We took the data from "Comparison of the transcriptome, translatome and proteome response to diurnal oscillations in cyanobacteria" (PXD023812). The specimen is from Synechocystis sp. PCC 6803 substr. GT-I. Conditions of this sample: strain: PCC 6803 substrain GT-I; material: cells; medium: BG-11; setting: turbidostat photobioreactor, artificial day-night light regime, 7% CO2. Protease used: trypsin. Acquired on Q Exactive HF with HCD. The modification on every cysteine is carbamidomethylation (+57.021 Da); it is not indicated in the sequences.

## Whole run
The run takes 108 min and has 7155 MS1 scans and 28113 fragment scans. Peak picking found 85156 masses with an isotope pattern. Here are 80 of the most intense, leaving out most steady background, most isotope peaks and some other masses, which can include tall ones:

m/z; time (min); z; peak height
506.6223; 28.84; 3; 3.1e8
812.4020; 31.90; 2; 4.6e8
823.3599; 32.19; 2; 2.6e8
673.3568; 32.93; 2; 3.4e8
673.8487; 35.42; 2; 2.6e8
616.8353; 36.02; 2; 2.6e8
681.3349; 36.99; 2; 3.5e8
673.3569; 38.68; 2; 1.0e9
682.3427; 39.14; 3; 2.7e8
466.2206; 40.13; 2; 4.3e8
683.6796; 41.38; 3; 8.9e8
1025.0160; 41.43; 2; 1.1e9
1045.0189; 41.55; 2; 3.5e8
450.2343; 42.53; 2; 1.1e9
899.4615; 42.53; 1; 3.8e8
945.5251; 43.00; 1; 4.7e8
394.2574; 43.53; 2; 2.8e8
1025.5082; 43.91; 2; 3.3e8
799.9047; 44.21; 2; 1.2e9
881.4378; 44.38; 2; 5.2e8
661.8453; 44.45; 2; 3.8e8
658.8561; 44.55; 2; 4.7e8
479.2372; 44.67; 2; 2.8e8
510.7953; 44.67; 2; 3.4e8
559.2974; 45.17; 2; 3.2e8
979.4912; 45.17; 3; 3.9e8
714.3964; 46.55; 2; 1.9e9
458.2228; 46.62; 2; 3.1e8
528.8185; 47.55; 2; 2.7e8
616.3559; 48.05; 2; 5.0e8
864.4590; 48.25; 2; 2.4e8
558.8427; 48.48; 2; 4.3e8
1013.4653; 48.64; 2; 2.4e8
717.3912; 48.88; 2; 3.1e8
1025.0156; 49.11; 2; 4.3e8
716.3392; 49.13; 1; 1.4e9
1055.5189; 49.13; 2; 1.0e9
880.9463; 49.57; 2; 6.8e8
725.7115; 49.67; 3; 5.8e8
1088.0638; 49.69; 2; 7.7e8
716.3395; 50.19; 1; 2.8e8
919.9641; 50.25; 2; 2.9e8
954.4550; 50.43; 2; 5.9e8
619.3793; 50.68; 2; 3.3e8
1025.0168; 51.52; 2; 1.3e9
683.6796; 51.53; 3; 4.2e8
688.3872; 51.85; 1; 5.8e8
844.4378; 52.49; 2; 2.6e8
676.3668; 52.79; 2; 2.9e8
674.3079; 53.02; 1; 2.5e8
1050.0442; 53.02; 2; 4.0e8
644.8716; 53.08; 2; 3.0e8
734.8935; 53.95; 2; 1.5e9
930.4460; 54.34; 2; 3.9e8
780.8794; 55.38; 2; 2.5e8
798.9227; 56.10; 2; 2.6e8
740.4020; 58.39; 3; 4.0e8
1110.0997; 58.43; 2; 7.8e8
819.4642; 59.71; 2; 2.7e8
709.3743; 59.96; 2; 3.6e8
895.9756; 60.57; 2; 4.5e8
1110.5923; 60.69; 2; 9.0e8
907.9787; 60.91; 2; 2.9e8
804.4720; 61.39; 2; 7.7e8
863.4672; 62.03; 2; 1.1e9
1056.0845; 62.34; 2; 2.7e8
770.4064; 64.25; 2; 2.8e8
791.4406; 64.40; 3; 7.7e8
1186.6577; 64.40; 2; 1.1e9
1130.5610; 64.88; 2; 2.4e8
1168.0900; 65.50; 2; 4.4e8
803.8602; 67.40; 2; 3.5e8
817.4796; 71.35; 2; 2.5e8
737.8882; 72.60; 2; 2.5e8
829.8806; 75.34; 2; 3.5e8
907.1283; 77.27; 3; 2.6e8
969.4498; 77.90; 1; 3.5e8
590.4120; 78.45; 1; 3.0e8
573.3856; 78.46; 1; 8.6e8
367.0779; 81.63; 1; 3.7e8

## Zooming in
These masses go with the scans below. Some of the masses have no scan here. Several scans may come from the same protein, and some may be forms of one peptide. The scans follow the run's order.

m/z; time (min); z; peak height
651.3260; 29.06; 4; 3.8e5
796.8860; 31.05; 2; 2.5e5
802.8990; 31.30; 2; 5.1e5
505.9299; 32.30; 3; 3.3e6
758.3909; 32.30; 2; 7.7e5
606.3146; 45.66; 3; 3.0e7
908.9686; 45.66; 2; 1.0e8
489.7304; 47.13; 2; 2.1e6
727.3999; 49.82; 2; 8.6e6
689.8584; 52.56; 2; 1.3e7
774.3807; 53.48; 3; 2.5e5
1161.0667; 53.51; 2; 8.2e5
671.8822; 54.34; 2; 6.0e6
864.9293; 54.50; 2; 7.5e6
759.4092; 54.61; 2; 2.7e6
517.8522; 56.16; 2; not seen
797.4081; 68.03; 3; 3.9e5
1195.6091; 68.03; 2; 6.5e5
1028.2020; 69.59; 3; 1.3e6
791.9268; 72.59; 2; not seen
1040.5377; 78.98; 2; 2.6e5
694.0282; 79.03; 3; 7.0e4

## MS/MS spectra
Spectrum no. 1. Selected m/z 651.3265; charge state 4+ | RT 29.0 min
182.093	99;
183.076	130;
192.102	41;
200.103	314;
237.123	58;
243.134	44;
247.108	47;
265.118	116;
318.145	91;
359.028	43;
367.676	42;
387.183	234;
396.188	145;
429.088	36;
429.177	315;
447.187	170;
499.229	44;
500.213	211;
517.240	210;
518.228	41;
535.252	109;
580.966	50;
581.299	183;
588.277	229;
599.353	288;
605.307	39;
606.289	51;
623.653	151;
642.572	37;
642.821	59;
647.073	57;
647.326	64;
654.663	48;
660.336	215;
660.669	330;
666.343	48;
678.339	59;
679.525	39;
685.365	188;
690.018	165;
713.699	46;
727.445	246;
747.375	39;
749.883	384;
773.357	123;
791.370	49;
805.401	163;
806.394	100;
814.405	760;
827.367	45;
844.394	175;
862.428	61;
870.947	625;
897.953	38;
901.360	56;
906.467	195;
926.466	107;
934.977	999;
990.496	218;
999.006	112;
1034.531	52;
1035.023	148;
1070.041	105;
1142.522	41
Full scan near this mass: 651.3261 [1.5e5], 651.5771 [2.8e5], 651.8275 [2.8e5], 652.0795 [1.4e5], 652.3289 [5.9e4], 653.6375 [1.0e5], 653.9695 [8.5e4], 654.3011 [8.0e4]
Sequences that fit:
* QAYTAAQGALEEANRGEDKPNQLK (prob. 0.99)
Peak annotations:
182.093  b(2)-18
183.076  b(2)-17
200.103  b(2)
237.123  int(YT-28)
243.134  int(LE)
247.108  int(YT-18)
265.118  int(YT)
447.187  b(4)-17
517.240  b(5)-18
518.228  b(5)-17
535.252  b(5)
580.966  y(15)^3+
588.277  b(6)-18
599.353  y(5)
606.289  b(6)
623.653  y(17)^3+
647.073  parent-17^4+
647.326  parent-17^4+ isotope
666.343  y(18)^3+
685.365  y(12)^2+
690.018  y(19)^3+
713.699  y(20)^3+
727.445  y(6)
747.375  y(21)^3+
749.883  y(13)^2+
773.357  b(8)-18
791.370  b(8)
805.401  y(14)-18^2+
814.405  y(14)^2+
844.394  b(9)-18
862.428  y(15)-17^2+
870.947  y(15)^2+
897.953  y(16)-17^2+
906.467  y(16)^2+
926.466  y(17)-17^2+
934.977  y(17)^2+
990.496  y(18)-17^2+
999.006  y(18)^2+
1034.531  y(19)^2+
1070.041  y(20)^2+

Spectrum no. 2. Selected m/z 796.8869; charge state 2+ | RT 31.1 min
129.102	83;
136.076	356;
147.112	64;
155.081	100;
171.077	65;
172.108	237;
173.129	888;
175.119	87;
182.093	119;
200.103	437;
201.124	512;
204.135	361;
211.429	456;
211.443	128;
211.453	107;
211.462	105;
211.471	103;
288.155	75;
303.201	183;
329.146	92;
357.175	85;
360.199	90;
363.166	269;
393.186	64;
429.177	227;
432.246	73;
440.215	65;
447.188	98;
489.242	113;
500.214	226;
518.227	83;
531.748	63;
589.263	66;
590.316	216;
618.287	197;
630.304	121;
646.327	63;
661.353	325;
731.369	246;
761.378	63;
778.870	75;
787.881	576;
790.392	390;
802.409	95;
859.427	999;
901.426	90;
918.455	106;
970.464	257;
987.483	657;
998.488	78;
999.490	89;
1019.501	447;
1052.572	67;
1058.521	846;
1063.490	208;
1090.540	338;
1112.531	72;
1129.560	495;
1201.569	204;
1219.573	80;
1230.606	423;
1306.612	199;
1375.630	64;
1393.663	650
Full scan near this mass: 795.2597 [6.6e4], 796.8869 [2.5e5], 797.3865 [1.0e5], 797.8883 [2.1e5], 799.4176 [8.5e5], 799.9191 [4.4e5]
Sequences that fit:
* QAYTAAQGALEEANR (prob. 0.99)
Peak annotations:
136.076  immonium Y
172.108  a(2)
175.119  y(1)
182.093  b(2)-18
200.103  b(2)
360.199  y(3)
363.166  b(3)
447.188  b(4)-17
489.242  y(4)
518.227  b(5)-17
589.263  b(6)-17
618.287  y(5)
731.369  y(6)
787.881  parent-18^2+
802.409  y(7)
859.427  y(8)
970.464  y(9)-17
987.483  y(9)
1058.521  y(10)
1112.531  y(11)-17
1129.560  y(11)
1230.606  y(12)
1393.663  y(13)

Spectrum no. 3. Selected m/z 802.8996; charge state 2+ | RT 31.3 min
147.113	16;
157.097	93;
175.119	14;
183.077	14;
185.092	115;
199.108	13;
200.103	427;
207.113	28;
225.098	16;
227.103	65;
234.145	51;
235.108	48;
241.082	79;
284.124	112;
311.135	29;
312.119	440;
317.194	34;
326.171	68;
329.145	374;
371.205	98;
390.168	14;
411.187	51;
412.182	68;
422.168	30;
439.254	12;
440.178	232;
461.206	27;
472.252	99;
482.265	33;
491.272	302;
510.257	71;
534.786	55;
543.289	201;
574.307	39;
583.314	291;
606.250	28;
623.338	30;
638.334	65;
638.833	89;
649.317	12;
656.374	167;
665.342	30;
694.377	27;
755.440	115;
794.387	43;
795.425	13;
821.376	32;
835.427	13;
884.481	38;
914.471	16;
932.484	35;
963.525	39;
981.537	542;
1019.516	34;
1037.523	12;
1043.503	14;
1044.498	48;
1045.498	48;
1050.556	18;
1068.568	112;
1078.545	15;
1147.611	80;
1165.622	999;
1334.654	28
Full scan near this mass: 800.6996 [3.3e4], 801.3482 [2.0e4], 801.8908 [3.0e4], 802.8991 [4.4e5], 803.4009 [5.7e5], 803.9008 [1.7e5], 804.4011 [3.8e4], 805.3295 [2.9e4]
Sequences that fit:
* (-17.03)-QEAQPSPEVIATHSK (prob. 0.99)
Peak annotations:
147.113  y(1)
157.097  int(PS-28)
185.092  int(PS)
199.108  int(PE-28)
200.103  int(AQ)
225.098  int(HS)
227.103  int(PE)
234.145  y(2)
241.082  b(2)
284.124  a(3)
311.135  int(EAQ-18)
312.119  b(3)
326.171  int(PEV)
329.145  int(EAQ)
371.205  y(3)
411.187  int(PSPE)
412.182  a(4)
422.168  b(4)-18
439.254  int(PEVI)
440.178  b(4)
472.252  y(4)
482.265  y(9)-18^2+
491.272  y(9)^2+
510.257  int(PSPEV)
534.786  y(10)^2+
543.289  y(5)
574.307  y(11)-18^2+
583.314  y(11)^2+
606.250  b(6)-18
623.338  int(PSPEVI)
638.334  y(12)-18^2+
638.833  y(12)-17^2+
656.374  y(6)
755.440  y(7)
794.387  parent-17^2+
884.481  y(8)
963.525  y(9)-18
981.537  y(9)
1044.498  b(10)-18
1045.498  b(10)-18 isotope
1050.556  y(10)-18
1068.568  y(10)
1147.611  y(11)-18
1165.622  y(11)

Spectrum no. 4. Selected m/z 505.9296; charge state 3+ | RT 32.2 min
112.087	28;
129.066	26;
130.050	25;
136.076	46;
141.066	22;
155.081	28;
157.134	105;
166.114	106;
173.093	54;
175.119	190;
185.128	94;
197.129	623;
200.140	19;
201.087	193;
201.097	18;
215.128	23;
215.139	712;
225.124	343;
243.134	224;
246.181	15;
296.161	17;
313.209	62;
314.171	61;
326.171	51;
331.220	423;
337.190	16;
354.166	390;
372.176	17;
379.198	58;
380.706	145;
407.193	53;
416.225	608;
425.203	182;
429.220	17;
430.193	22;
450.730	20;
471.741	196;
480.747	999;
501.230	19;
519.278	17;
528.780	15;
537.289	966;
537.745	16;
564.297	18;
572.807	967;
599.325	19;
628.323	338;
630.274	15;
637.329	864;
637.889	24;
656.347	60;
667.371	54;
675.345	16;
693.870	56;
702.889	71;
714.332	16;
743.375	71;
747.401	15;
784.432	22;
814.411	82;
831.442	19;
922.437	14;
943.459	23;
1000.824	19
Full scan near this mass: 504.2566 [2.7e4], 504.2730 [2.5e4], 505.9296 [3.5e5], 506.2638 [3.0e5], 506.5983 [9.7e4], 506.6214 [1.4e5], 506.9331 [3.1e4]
Sequences that fit:
* ELEALEASGGIDRR (prob. 0.99)
Peak annotations:
112.087  immonium R-17
157.134  int(AL-28)
166.114  y(2)^2+
173.093  int(EA-28)
175.119  y(1)
185.128  int(AL)
201.087  int(EA)
215.139  a(2)
225.124  b(2)-18
243.134  b(2)
296.161  int(LEA-18)
313.209  y(2)-18
314.171  int(LEA)
331.220  y(2)
337.190  y(6)^2+
354.166  b(3)-18
372.176  b(3)
380.706  y(7)^2+
416.225  y(8)^2+
425.203  b(4)-18
429.220  y(3)-17
471.741  y(9)-18^2+
480.747  y(9)^2+
528.780  y(10)-17^2+
537.289  y(10)^2+
564.297  y(11)-17^2+
572.807  y(11)^2+
599.325  y(5)-17
628.323  y(12)-18^2+
637.329  y(12)^2+
656.347  y(6)-17
693.870  y(13)^2+
743.375  y(7)-17
814.411  y(8)-17
831.442  y(8)
943.459  y(9)-17

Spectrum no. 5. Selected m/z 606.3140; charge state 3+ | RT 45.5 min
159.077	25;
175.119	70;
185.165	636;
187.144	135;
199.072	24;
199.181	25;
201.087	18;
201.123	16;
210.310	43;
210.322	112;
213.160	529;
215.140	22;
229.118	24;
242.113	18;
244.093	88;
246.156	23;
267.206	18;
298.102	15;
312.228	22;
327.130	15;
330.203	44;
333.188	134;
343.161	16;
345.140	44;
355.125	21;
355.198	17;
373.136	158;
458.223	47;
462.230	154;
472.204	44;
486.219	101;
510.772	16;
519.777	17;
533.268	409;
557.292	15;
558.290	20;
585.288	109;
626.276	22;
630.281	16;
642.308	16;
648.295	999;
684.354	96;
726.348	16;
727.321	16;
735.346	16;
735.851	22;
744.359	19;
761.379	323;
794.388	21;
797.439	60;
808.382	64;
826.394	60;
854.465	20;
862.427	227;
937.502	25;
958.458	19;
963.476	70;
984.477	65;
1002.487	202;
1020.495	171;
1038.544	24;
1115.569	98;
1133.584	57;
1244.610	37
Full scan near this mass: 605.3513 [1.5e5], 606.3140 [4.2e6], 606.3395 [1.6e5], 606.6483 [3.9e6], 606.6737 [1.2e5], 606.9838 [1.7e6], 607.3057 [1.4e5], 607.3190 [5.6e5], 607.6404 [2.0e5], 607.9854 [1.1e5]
Sequences that fit:
* VLVN(+0.98)GAELGTTIDAESAR (prob. 0.95)
Peak annotations:
159.077  int(GT)
175.119  y(1)
185.165  a(2)
187.144  int(TI-28)
201.087  int(AE)
201.123  int(ID-28)
213.160  b(2)
215.140  int(TI)
229.118  int(ID)
244.093  int(N(+0.98)GA)
246.156  y(2)
312.228  b(3)
333.188  y(3)
343.161  int(VN(+0.98)GA)
373.136  int(N(+0.98)GAE)
462.230  y(4)
533.268  y(5)
558.290  y(11)-18^2+
630.281  y(6)-18
648.295  y(6)
684.354  b(7)
744.359  y(7)-17
761.379  y(7)
797.439  b(8)
854.465  b(9)
862.427  y(8)
937.502  b(10)-18
963.476  y(9)
1002.487  y(10)-18
1020.495  y(10)
1038.544  b(11)-18
1115.569  y(11)-18
1133.584  y(11)
1244.610  y(12)-18

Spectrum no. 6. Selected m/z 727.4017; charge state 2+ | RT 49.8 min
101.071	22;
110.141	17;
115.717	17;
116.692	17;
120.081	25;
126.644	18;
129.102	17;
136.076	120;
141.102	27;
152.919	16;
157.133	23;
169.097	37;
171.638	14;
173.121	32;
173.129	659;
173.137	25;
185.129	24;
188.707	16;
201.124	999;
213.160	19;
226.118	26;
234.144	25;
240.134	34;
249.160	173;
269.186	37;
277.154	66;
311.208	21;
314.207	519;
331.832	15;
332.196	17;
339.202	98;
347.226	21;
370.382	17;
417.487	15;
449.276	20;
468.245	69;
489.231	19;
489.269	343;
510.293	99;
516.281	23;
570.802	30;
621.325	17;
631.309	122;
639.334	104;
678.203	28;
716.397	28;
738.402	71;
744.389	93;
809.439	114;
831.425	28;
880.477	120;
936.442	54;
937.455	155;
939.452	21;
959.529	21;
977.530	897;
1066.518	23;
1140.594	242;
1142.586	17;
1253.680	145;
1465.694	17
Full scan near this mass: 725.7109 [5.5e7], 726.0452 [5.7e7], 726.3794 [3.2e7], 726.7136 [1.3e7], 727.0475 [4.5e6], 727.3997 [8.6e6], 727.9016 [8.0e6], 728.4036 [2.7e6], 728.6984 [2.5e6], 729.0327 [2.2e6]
Sequences that fit:
* TVIYPAAVEYLSK (prob. 0.99)
Peak annotations:
129.102  y(1)-18
136.076  immonium Y
141.102  int(PA-28)
169.097  int(PA)
173.129  a(2)
201.124  b(2)
213.160  int(VI)
234.144  y(2)
240.134  int(PAA)
249.160  int(IY-28)
277.154  int(IY)
314.207  b(3)
339.202  int(PAAV)
347.226  y(3)
468.245  int(PAAVE)
489.269  y(9)^2+
510.293  y(4)
570.802  y(10)^2+
621.325  y(5)-18
631.309  int(PAAVEY)
639.334  y(5)
716.397  b(7)
738.402  y(6)
809.439  y(7)
880.477  y(8)
977.530  y(9)
1140.594  y(10)
1253.680  y(11)

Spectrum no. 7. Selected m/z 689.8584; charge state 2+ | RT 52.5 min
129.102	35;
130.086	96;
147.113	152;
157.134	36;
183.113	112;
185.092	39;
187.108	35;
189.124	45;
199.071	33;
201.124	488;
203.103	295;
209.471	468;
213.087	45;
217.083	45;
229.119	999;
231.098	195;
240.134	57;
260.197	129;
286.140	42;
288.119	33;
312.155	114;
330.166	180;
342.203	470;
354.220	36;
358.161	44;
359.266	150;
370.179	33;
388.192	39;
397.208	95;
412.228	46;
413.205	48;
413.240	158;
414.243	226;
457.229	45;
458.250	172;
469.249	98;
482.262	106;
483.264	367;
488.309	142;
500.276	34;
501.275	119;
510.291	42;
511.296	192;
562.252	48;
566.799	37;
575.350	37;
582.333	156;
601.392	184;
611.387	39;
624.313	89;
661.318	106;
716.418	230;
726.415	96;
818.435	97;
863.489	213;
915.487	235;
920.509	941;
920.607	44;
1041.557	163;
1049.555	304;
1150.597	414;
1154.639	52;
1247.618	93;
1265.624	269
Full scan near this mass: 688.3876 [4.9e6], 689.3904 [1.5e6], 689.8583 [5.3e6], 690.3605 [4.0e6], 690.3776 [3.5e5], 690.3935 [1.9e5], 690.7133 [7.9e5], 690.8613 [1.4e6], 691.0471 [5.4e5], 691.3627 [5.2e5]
Sequences that fit:
* IDTEGFDLEVIK (prob. 0.99)
Peak annotations:
129.102  y(1)-18
130.086  y(1)-17
147.113  y(1)
199.071  int(DT-18)
201.124  a(2)
203.103  int(TE-28)
213.087  int(TE-18)
217.083  int(DT)
229.119  b(2)
231.098  int(TE)
260.197  y(2)
288.119  int(TEG)
312.155  b(3)-18
330.166  b(3)
342.203  int(LEV)
358.161  int(DLE)
359.266  y(3)
457.229  int(DLEV)
488.309  y(4)
566.799  y(10)-18^2+
601.392  y(5)
624.313  y(11)-18^2+
716.418  y(6)
863.489  y(7)
920.509  y(8)
1049.555  y(9)
1150.597  y(10)
1247.618  y(11)-18
1265.624  y(11)

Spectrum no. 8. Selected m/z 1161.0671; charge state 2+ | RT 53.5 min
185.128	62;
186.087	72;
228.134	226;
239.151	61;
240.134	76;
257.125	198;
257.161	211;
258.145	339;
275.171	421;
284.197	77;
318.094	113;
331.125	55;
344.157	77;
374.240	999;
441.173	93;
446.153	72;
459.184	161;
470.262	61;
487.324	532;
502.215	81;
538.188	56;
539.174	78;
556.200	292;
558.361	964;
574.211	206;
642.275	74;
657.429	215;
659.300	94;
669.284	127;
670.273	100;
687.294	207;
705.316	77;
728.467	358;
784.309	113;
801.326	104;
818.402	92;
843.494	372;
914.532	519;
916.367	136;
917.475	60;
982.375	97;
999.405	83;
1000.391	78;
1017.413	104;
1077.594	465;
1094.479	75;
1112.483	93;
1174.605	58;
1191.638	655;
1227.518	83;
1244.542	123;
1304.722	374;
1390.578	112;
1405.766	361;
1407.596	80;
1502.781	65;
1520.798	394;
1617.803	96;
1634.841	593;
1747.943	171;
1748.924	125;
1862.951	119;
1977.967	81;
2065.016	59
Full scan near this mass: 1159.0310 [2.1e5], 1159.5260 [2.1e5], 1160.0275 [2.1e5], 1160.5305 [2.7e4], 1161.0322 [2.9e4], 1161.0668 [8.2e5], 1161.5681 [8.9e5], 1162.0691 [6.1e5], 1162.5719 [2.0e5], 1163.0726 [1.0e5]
Sequences that fit:
* AGQSDDLNDTLNYADAVAIVQK (prob. 0.99)
Peak annotations:
185.128  int(AI)
186.087  int(GQ)
228.134  int(LN)
257.125  b(3)
257.161  y(2)-18
258.145  y(2)-17
275.171  y(2)
284.197  int(VAI)
318.094  int(SDD)
331.125  int(QSD)
344.157  b(4)
374.240  y(3)
441.173  b(5)-18
446.153  int(QSDD)
459.184  b(5)
487.324  y(4)
556.200  b(6)-18
558.361  y(5)
574.211  b(6)
657.429  y(6)
659.300  a(7)
669.284  b(7)-18
670.273  b(7)-17
687.294  b(7)
728.467  y(7)
784.309  b(8)-17
843.494  y(8)
914.532  y(9)
916.367  b(9)
999.405  b(10)-18
1000.391  b(10)-17
1017.413  b(10)
1077.594  y(10)
1112.483  b(11)-18
1174.605  y(11)-17
1191.638  y(11)
1227.518  b(12)-17
1244.542  b(12)
1304.722  y(12)
1390.578  b(13)-17
1405.766  y(13)
1407.596  b(13)
1502.781  y(14)-18
1520.798  y(14)
1617.803  y(15)-17
1634.841  y(15)
1862.951  y(17)
1977.967  y(18)
2065.016  y(19)

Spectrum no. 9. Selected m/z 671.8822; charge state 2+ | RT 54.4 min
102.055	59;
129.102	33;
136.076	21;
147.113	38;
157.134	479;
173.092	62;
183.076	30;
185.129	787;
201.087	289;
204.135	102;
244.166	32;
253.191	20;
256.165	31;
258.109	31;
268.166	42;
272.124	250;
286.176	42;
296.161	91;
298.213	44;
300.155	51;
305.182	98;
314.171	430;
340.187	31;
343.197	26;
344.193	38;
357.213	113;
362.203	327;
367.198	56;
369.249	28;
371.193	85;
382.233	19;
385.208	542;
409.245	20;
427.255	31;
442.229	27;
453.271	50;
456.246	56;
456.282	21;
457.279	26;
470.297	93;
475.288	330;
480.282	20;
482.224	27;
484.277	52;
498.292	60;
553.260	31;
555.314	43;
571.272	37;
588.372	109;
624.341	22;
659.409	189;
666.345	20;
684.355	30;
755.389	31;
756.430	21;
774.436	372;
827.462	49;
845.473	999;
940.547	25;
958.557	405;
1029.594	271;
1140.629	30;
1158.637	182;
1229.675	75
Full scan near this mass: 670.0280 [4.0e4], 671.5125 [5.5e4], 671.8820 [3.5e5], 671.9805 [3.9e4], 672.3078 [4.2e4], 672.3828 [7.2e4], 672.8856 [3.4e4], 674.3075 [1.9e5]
Sequences that fit:
* LAEAIADAILGTGK (prob. 0.99)
Peak annotations:
102.055  immonium E
129.102  y(1)-18
147.113  y(1)
157.134  a(2)
173.092  int(AE-28)
183.076  int(AE-18)
185.129  b(2)
201.087  int(AE)
204.135  y(2)
256.165  int(AIA)
258.109  int(ADA)
272.124  int(AEA)
286.176  a(3)
296.161  b(3)-18
298.213  int(AIL)
300.155  int(IAD)
305.182  y(3)
314.171  b(3)
344.193  y(4)-18
357.213  a(4)
362.203  y(4)
367.198  b(4)-18
371.193  int(AIAD)
385.208  b(4)
457.279  y(5)-18
470.297  a(5)
475.288  y(5)
480.282  b(5)-18
498.292  b(5)
588.372  y(6)
659.409  y(7)
666.345  b(7)-18
684.355  b(7)
755.389  b(8)
756.430  y(8)-18
774.436  y(8)
827.462  y(9)-18
845.473  y(9)
940.547  y(10)-18
958.557  y(10)
1029.594  y(11)
1140.629  y(12)-18
1158.637  y(12)
1229.675  y(13)

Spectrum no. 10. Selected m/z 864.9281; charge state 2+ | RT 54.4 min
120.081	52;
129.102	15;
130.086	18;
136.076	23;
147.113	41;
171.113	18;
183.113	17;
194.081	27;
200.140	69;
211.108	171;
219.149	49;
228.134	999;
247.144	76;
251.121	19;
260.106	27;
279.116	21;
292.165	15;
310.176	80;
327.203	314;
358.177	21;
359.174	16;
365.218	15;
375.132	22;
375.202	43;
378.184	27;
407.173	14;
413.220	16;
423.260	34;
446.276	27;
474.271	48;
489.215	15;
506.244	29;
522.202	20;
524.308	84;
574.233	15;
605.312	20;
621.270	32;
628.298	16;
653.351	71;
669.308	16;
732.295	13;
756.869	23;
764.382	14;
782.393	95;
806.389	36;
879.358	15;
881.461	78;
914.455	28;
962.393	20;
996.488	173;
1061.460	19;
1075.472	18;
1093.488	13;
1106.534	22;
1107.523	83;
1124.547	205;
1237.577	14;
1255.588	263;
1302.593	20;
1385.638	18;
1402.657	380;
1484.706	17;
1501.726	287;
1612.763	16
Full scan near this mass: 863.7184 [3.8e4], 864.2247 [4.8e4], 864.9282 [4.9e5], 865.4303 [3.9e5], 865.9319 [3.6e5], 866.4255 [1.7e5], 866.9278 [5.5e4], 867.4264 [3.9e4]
Sequences that fit:
* VQVFMQDVEETLYK (prob. 0.99)
Peak annotations:
120.081  immonium F
129.102  y(1)-18
130.086  y(1)-17
136.076  immonium Y
147.113  y(1)
200.140  a(2)
211.108  b(2)-17
219.149  int(VF-28)
228.134  b(2)
247.144  int(VF)
251.121  int(FM-28)
260.106  int(MQ)
279.116  int(FM)
292.165  y(2)-18
310.176  y(2)
327.203  b(3)
375.132  int(MQD)
375.202  int(QVF)
378.184  int(VFM)
407.173  int(FMQ)
423.260  y(3)
446.276  a(4)
474.271  b(4)
506.244  int(QVFM)
522.202  int(FMQD)
524.308  y(4)
605.312  b(5)
628.298  y(10)^2+
653.351  y(5)
764.382  y(6)-18
782.393  y(6)
806.389  y(13)-18^2+
881.461  y(7)
996.488  y(8)
1106.534  y(9)-18
1107.523  y(9)-17
1124.547  y(9)
1237.577  y(10)-18
1255.588  y(10)
1385.638  y(11)-17
1402.657  y(11)
1484.706  y(12)-17
1501.726  y(12)
1612.763  y(13)-17

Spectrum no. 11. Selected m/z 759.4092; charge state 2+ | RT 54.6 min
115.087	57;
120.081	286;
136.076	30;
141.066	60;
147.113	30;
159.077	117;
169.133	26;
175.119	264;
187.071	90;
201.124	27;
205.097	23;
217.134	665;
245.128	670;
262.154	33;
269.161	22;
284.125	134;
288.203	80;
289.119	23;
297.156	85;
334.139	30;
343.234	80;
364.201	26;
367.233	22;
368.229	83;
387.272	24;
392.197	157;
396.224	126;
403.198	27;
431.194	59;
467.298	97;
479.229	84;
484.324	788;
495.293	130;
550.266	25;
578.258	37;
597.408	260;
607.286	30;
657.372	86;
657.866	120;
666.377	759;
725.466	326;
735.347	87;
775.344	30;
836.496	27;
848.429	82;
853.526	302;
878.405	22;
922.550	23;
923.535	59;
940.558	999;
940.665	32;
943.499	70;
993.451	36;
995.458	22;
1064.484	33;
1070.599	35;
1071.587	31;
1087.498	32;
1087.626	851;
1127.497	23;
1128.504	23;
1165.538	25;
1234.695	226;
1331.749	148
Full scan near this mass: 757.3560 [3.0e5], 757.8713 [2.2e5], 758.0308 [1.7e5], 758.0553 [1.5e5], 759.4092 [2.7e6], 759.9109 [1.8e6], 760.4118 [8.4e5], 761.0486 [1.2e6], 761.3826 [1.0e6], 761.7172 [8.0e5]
Sequences that fit:
* GEPFFSQQLPVLR (prob. 0.99)
Peak annotations:
120.081  immonium F
159.077  a(2)
175.119  y(1)
187.071  b(2)
217.134  int(PF-28)
245.128  int(PF)
284.125  b(3)
288.203  y(2)
387.272  y(3)
392.197  int(PFF)
403.198  a(4)
431.194  b(4)
467.298  y(4)-17
479.229  int(PFFS)
484.324  y(4)
550.266  a(5)
578.258  b(5)
597.408  y(5)
607.286  int(PFFSQ)
657.372  y(11)-18^2+
657.866  y(11)-17^2+
666.377  y(11)^2+
725.466  y(6)
735.347  int(PFFSQQ)
775.344  b(7)-18
836.496  y(7)-17
853.526  y(7)
922.550  y(8)-18
923.535  y(8)-17
940.558  y(8)
1070.599  y(9)-17
1087.626  y(9)
1234.695  y(10)
1331.749  y(11)

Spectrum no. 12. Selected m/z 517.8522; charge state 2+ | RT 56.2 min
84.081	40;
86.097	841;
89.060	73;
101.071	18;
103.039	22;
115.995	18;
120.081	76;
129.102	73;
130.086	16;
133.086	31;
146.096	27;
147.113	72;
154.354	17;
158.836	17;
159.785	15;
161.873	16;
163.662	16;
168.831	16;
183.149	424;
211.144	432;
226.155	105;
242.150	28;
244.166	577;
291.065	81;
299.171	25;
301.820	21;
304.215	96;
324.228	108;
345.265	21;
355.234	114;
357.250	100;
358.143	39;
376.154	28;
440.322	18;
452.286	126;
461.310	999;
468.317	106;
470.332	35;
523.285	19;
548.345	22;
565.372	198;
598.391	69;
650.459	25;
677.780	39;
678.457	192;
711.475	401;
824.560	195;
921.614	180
Sequences that fit:
* IPLLQILPK (prob. 0.99)
Peak annotations:
84.081  immonium K-17
86.097  immonium L/I
101.071  immonium Q
129.102  y(1)-18
130.086  y(1)-17
147.113  y(1)
183.149  a(2)
211.144  b(2)
226.155  y(2)-18
242.150  int(LQ)
244.166  y(2)
324.228  b(3)
355.234  int(LLQ)
357.250  y(3)
452.286  int(PLLQ)
461.310  y(8)^2+
468.317  int(LLQI)
470.332  y(4)
548.345  b(5)-17
565.372  b(5)
598.391  y(5)
650.459  a(6)
678.457  b(6)
711.475  y(6)
824.560  y(7)
921.614  y(8)

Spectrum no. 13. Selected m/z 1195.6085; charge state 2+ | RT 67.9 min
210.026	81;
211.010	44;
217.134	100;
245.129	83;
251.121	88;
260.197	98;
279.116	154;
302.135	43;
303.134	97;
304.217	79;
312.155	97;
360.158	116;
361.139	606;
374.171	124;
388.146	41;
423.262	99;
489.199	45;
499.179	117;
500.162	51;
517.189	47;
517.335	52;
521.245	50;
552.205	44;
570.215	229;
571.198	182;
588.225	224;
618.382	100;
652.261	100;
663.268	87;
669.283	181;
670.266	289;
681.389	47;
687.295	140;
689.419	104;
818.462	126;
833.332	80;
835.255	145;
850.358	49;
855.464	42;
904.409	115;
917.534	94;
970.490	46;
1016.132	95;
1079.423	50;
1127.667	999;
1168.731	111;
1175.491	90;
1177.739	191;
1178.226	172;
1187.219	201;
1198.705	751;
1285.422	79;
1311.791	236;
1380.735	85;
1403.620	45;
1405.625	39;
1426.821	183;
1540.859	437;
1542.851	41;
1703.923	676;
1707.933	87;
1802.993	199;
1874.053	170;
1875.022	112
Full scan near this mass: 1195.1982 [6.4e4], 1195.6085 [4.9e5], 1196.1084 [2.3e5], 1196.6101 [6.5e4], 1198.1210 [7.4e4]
Sequences that fit:
* DGNTEAVYNDIAPIVEATGLTVK (prob. 0.99)
Peak annotations:
302.135  int(TEA)
388.146  b(4)
499.179  b(5)-18
500.162  b(5)-17
517.189  b(5)
517.335  y(5)
570.215  b(6)-18
571.198  b(6)-17
588.225  b(6)
618.382  y(6)
669.283  b(7)-18
670.266  b(7)-17
687.295  b(7)
689.419  y(7)
818.462  y(8)
833.332  b(8)-17
850.358  b(8)
917.534  y(9)
1079.423  b(10)
1127.667  y(11)
1175.491  b(11)-17
1198.705  y(12)
1311.791  y(13)
1426.821  y(14)
1540.859  y(15)
1703.923  y(16)
1802.993  y(17)

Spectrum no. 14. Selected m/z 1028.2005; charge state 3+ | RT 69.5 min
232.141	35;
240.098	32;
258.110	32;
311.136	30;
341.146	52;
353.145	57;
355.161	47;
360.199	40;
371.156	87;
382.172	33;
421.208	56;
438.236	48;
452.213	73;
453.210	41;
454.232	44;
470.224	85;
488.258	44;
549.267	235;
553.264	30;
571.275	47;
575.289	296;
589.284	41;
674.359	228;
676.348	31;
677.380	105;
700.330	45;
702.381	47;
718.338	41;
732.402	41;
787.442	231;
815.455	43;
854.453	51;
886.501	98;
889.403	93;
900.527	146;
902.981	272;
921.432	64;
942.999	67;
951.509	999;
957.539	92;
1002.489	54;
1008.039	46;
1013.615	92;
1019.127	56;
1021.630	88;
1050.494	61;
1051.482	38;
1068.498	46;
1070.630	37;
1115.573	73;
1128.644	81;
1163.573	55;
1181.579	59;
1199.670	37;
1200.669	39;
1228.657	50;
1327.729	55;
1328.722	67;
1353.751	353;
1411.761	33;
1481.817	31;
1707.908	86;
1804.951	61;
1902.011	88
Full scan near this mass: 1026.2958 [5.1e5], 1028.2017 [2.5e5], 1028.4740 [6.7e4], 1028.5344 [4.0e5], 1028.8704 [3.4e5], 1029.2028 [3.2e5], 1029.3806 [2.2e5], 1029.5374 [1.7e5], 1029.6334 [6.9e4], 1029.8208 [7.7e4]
Sequences that fit:
* DATTVTFQGFLPPPEQPQDLLLVSQQGR (prob. 0.99)
Peak annotations:
232.141  y(2)
240.098  int(EQ-18)
258.110  int(EQ)
341.146  int(PQD)
355.161  int(PEQ)
360.199  y(3)
371.156  b(4)-18
421.208  int(PPPE)
452.213  int(PPEQ)
454.232  int(PQDL)
470.224  b(5)-18
488.258  y(4)
549.267  int(PPPEQ)
571.275  b(6)-18
575.289  y(5)
589.284  b(6)
674.359  y(6)
677.380  y(12)^2+
718.338  b(7)-18
732.402  y(13)-18^2+
787.442  y(7)
854.453  y(15)^2+
900.527  y(8)
902.981  y(16)^2+
921.432  b(9)
942.999  y(17)-17^2+
951.509  y(17)^2+
1013.615  y(9)
1050.494  b(10)-18
1051.482  b(10)-17
1068.498  b(10)
1128.644  y(10)
1163.573  b(11)-18
1181.579  b(11)
1353.751  y(12)
1481.817  y(13)
1707.908  y(15)
1804.951  y(16)
1902.011  y(17)

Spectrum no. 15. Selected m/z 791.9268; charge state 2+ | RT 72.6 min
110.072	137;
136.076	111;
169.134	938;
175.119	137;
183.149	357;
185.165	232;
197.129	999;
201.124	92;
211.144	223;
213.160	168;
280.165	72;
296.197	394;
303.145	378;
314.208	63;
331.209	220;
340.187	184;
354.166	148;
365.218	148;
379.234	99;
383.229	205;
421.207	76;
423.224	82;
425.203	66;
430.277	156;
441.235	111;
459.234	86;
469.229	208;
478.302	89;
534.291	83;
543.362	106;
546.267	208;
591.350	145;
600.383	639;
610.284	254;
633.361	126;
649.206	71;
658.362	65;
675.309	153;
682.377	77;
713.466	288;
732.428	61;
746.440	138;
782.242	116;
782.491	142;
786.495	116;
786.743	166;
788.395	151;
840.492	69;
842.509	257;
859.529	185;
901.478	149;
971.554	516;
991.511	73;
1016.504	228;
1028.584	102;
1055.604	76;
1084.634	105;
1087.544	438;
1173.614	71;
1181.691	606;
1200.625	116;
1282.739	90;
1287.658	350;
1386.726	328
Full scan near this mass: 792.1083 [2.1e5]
Sequences that fit:
* PVVSLADLLESGVHF (prob. 0.99)
Peak annotations:
110.072  immonium H
169.134  a(2)
197.129  b(2)
201.124  int(SL)
296.197  b(3)
303.145  y(2)
365.218  b(4)-18
383.229  b(4)
459.234  y(4)
478.302  b(5)-18
546.267  y(5)
675.309  y(6)
682.377  b(7)
788.395  y(7)
901.478  y(8)
1016.504  y(9)
1087.544  y(10)
1200.625  y(11)
1287.658  y(12)
1386.726  y(13)

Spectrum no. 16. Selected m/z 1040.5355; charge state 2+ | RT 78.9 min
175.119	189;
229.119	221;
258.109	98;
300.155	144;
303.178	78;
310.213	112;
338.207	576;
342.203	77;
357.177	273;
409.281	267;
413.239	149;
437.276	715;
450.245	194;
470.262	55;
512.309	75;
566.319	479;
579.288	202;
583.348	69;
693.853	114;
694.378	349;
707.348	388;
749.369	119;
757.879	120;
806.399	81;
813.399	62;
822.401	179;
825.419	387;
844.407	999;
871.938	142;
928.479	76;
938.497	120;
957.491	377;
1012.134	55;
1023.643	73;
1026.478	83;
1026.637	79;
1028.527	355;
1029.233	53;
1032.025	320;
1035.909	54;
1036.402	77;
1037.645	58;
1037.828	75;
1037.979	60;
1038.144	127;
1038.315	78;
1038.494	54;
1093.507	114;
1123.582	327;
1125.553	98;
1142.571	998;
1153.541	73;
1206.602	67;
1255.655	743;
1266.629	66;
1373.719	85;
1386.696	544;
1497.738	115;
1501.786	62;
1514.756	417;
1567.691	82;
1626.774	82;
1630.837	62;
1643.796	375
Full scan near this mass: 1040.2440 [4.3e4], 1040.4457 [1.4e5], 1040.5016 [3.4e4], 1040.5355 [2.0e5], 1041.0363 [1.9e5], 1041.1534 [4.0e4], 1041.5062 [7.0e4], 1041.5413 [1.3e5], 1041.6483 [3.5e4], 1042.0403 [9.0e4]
Sequences that fit:
* (-17.03)-QIIVEQMINAIHQEFQR (prob. 0.99)
Peak annotations:
175.119  y(1)
229.119  int(VE)
258.109  int(EQ)
303.178  y(2)
310.213  a(3)
338.207  b(3)
342.203  int(IVE)
357.177  int(VEQ)
409.281  a(4)
437.276  b(4)
450.245  y(3)
470.262  int(IVEQ)
566.319  b(5)
579.288  y(4)
693.853  y(11)^2+
694.378  b(6)
707.348  y(5)
749.369  y(12)-17^2+
757.879  y(12)^2+
813.399  y(13)-18^2+
822.401  y(13)^2+
825.419  b(7)
844.407  y(6)
871.938  y(14)^2+
928.479  y(15)^2+
938.497  b(8)
957.491  y(7)
1028.527  y(8)
1032.025  parent-17^2+
1123.582  b(10)
1125.553  y(9)-17
1142.571  y(9)
1255.655  y(10)
1373.719  b(12)
1386.696  y(11)
1497.738  y(12)-17
1501.786  b(13)
1514.756  y(12)
1626.774  y(13)-17
1630.837  b(14)
1643.796  y(13)

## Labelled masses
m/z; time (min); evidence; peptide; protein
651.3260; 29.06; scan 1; QAYTAAQGALEEANRGEDKPNQLK; atpC
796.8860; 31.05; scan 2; QAYTAAQGALEEANR; atpC
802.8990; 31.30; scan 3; (-17.03)-QEAQPSPEVIATHSK; parC
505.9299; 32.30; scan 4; ELEALEASGGIDRR; rpsB
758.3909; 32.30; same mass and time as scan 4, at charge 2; ELEALEASGGIDRR; rpsB
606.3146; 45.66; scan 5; VLVN(+0.98)GAELGTTIDAESAR; atpC
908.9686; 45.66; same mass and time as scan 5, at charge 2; VLVN(+0.98)GAELGTTIDAESAR; atpC
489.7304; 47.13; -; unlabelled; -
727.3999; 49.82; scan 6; TVIYPAAVEYLSK; glnN
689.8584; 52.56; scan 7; IDTEGFDLEVIK; Slr0909 protein (Q55375)
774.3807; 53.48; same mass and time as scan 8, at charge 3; AGQSDDLNDTLNYADAVAIVQK; folB
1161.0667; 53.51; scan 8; AGQSDDLNDTLNYADAVAIVQK; folB
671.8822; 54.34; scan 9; LAEAIADAILGTGK; folB
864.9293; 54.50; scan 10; VQVFMQDVEETLYK; glnN
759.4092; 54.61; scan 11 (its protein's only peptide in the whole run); GEPFFSQQLPVLR; Slr1579 protein (P74611) (rests on one peptide)
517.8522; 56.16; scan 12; IPLLQILPK; parC
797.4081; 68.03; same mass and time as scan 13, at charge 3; DGNTEAVYNDIAPIVEATGLTVK; deoC
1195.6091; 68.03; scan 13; DGNTEAVYNDIAPIVEATGLTVK; deoC
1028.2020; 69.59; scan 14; DATTVTFQGFLPPPEQPQDLLLVSQQGR; parC
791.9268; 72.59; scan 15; PVVSLADLLESGVHF; rpsB
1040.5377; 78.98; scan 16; (-17.03)-QIIVEQMINAIHQEFQR; Slr0909 protein (Q55375)
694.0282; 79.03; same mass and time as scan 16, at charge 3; (-17.03)-QIIVEQMINAIHQEFQR; Slr0909 protein (Q55375)

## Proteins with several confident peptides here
- Scans 1, 2 and 5: 3 peptides of ATP synthase epsilon chain (atpC, P26533). These scans cover residues 76-117 of its 136 residues.
- Scans 3, 12 and 14: 3 peptides of DNA topoisomerase 4 subunit A (parC, P73077). These scans cover residues 577-591, 676-684 and 689-716 of its 920 residues.
- Scans 4 and 15: 2 peptides of Small ribosomal subunit protein uS2 (rpsB, P74071). These scans cover residues 2-16 and 116-129 of its 269 residues.
- Scans 6 and 10: 2 peptides of Glutamate--ammonia ligase (glnN, P77970). These scans cover residues 268-281 and 617-629 of its 724 residues.
- Scans 7 and 16: 2 peptides of Slr0909 protein (slr0909, Q55375). These scans cover residues 90-106 and 338-349 of its 450 residues.
- Scans 8 and 9: 2 peptides of Probable dihydroneopterin aldolase (folB, P74342). These scans cover residues 41-62 and 75-88 of its 118 residues.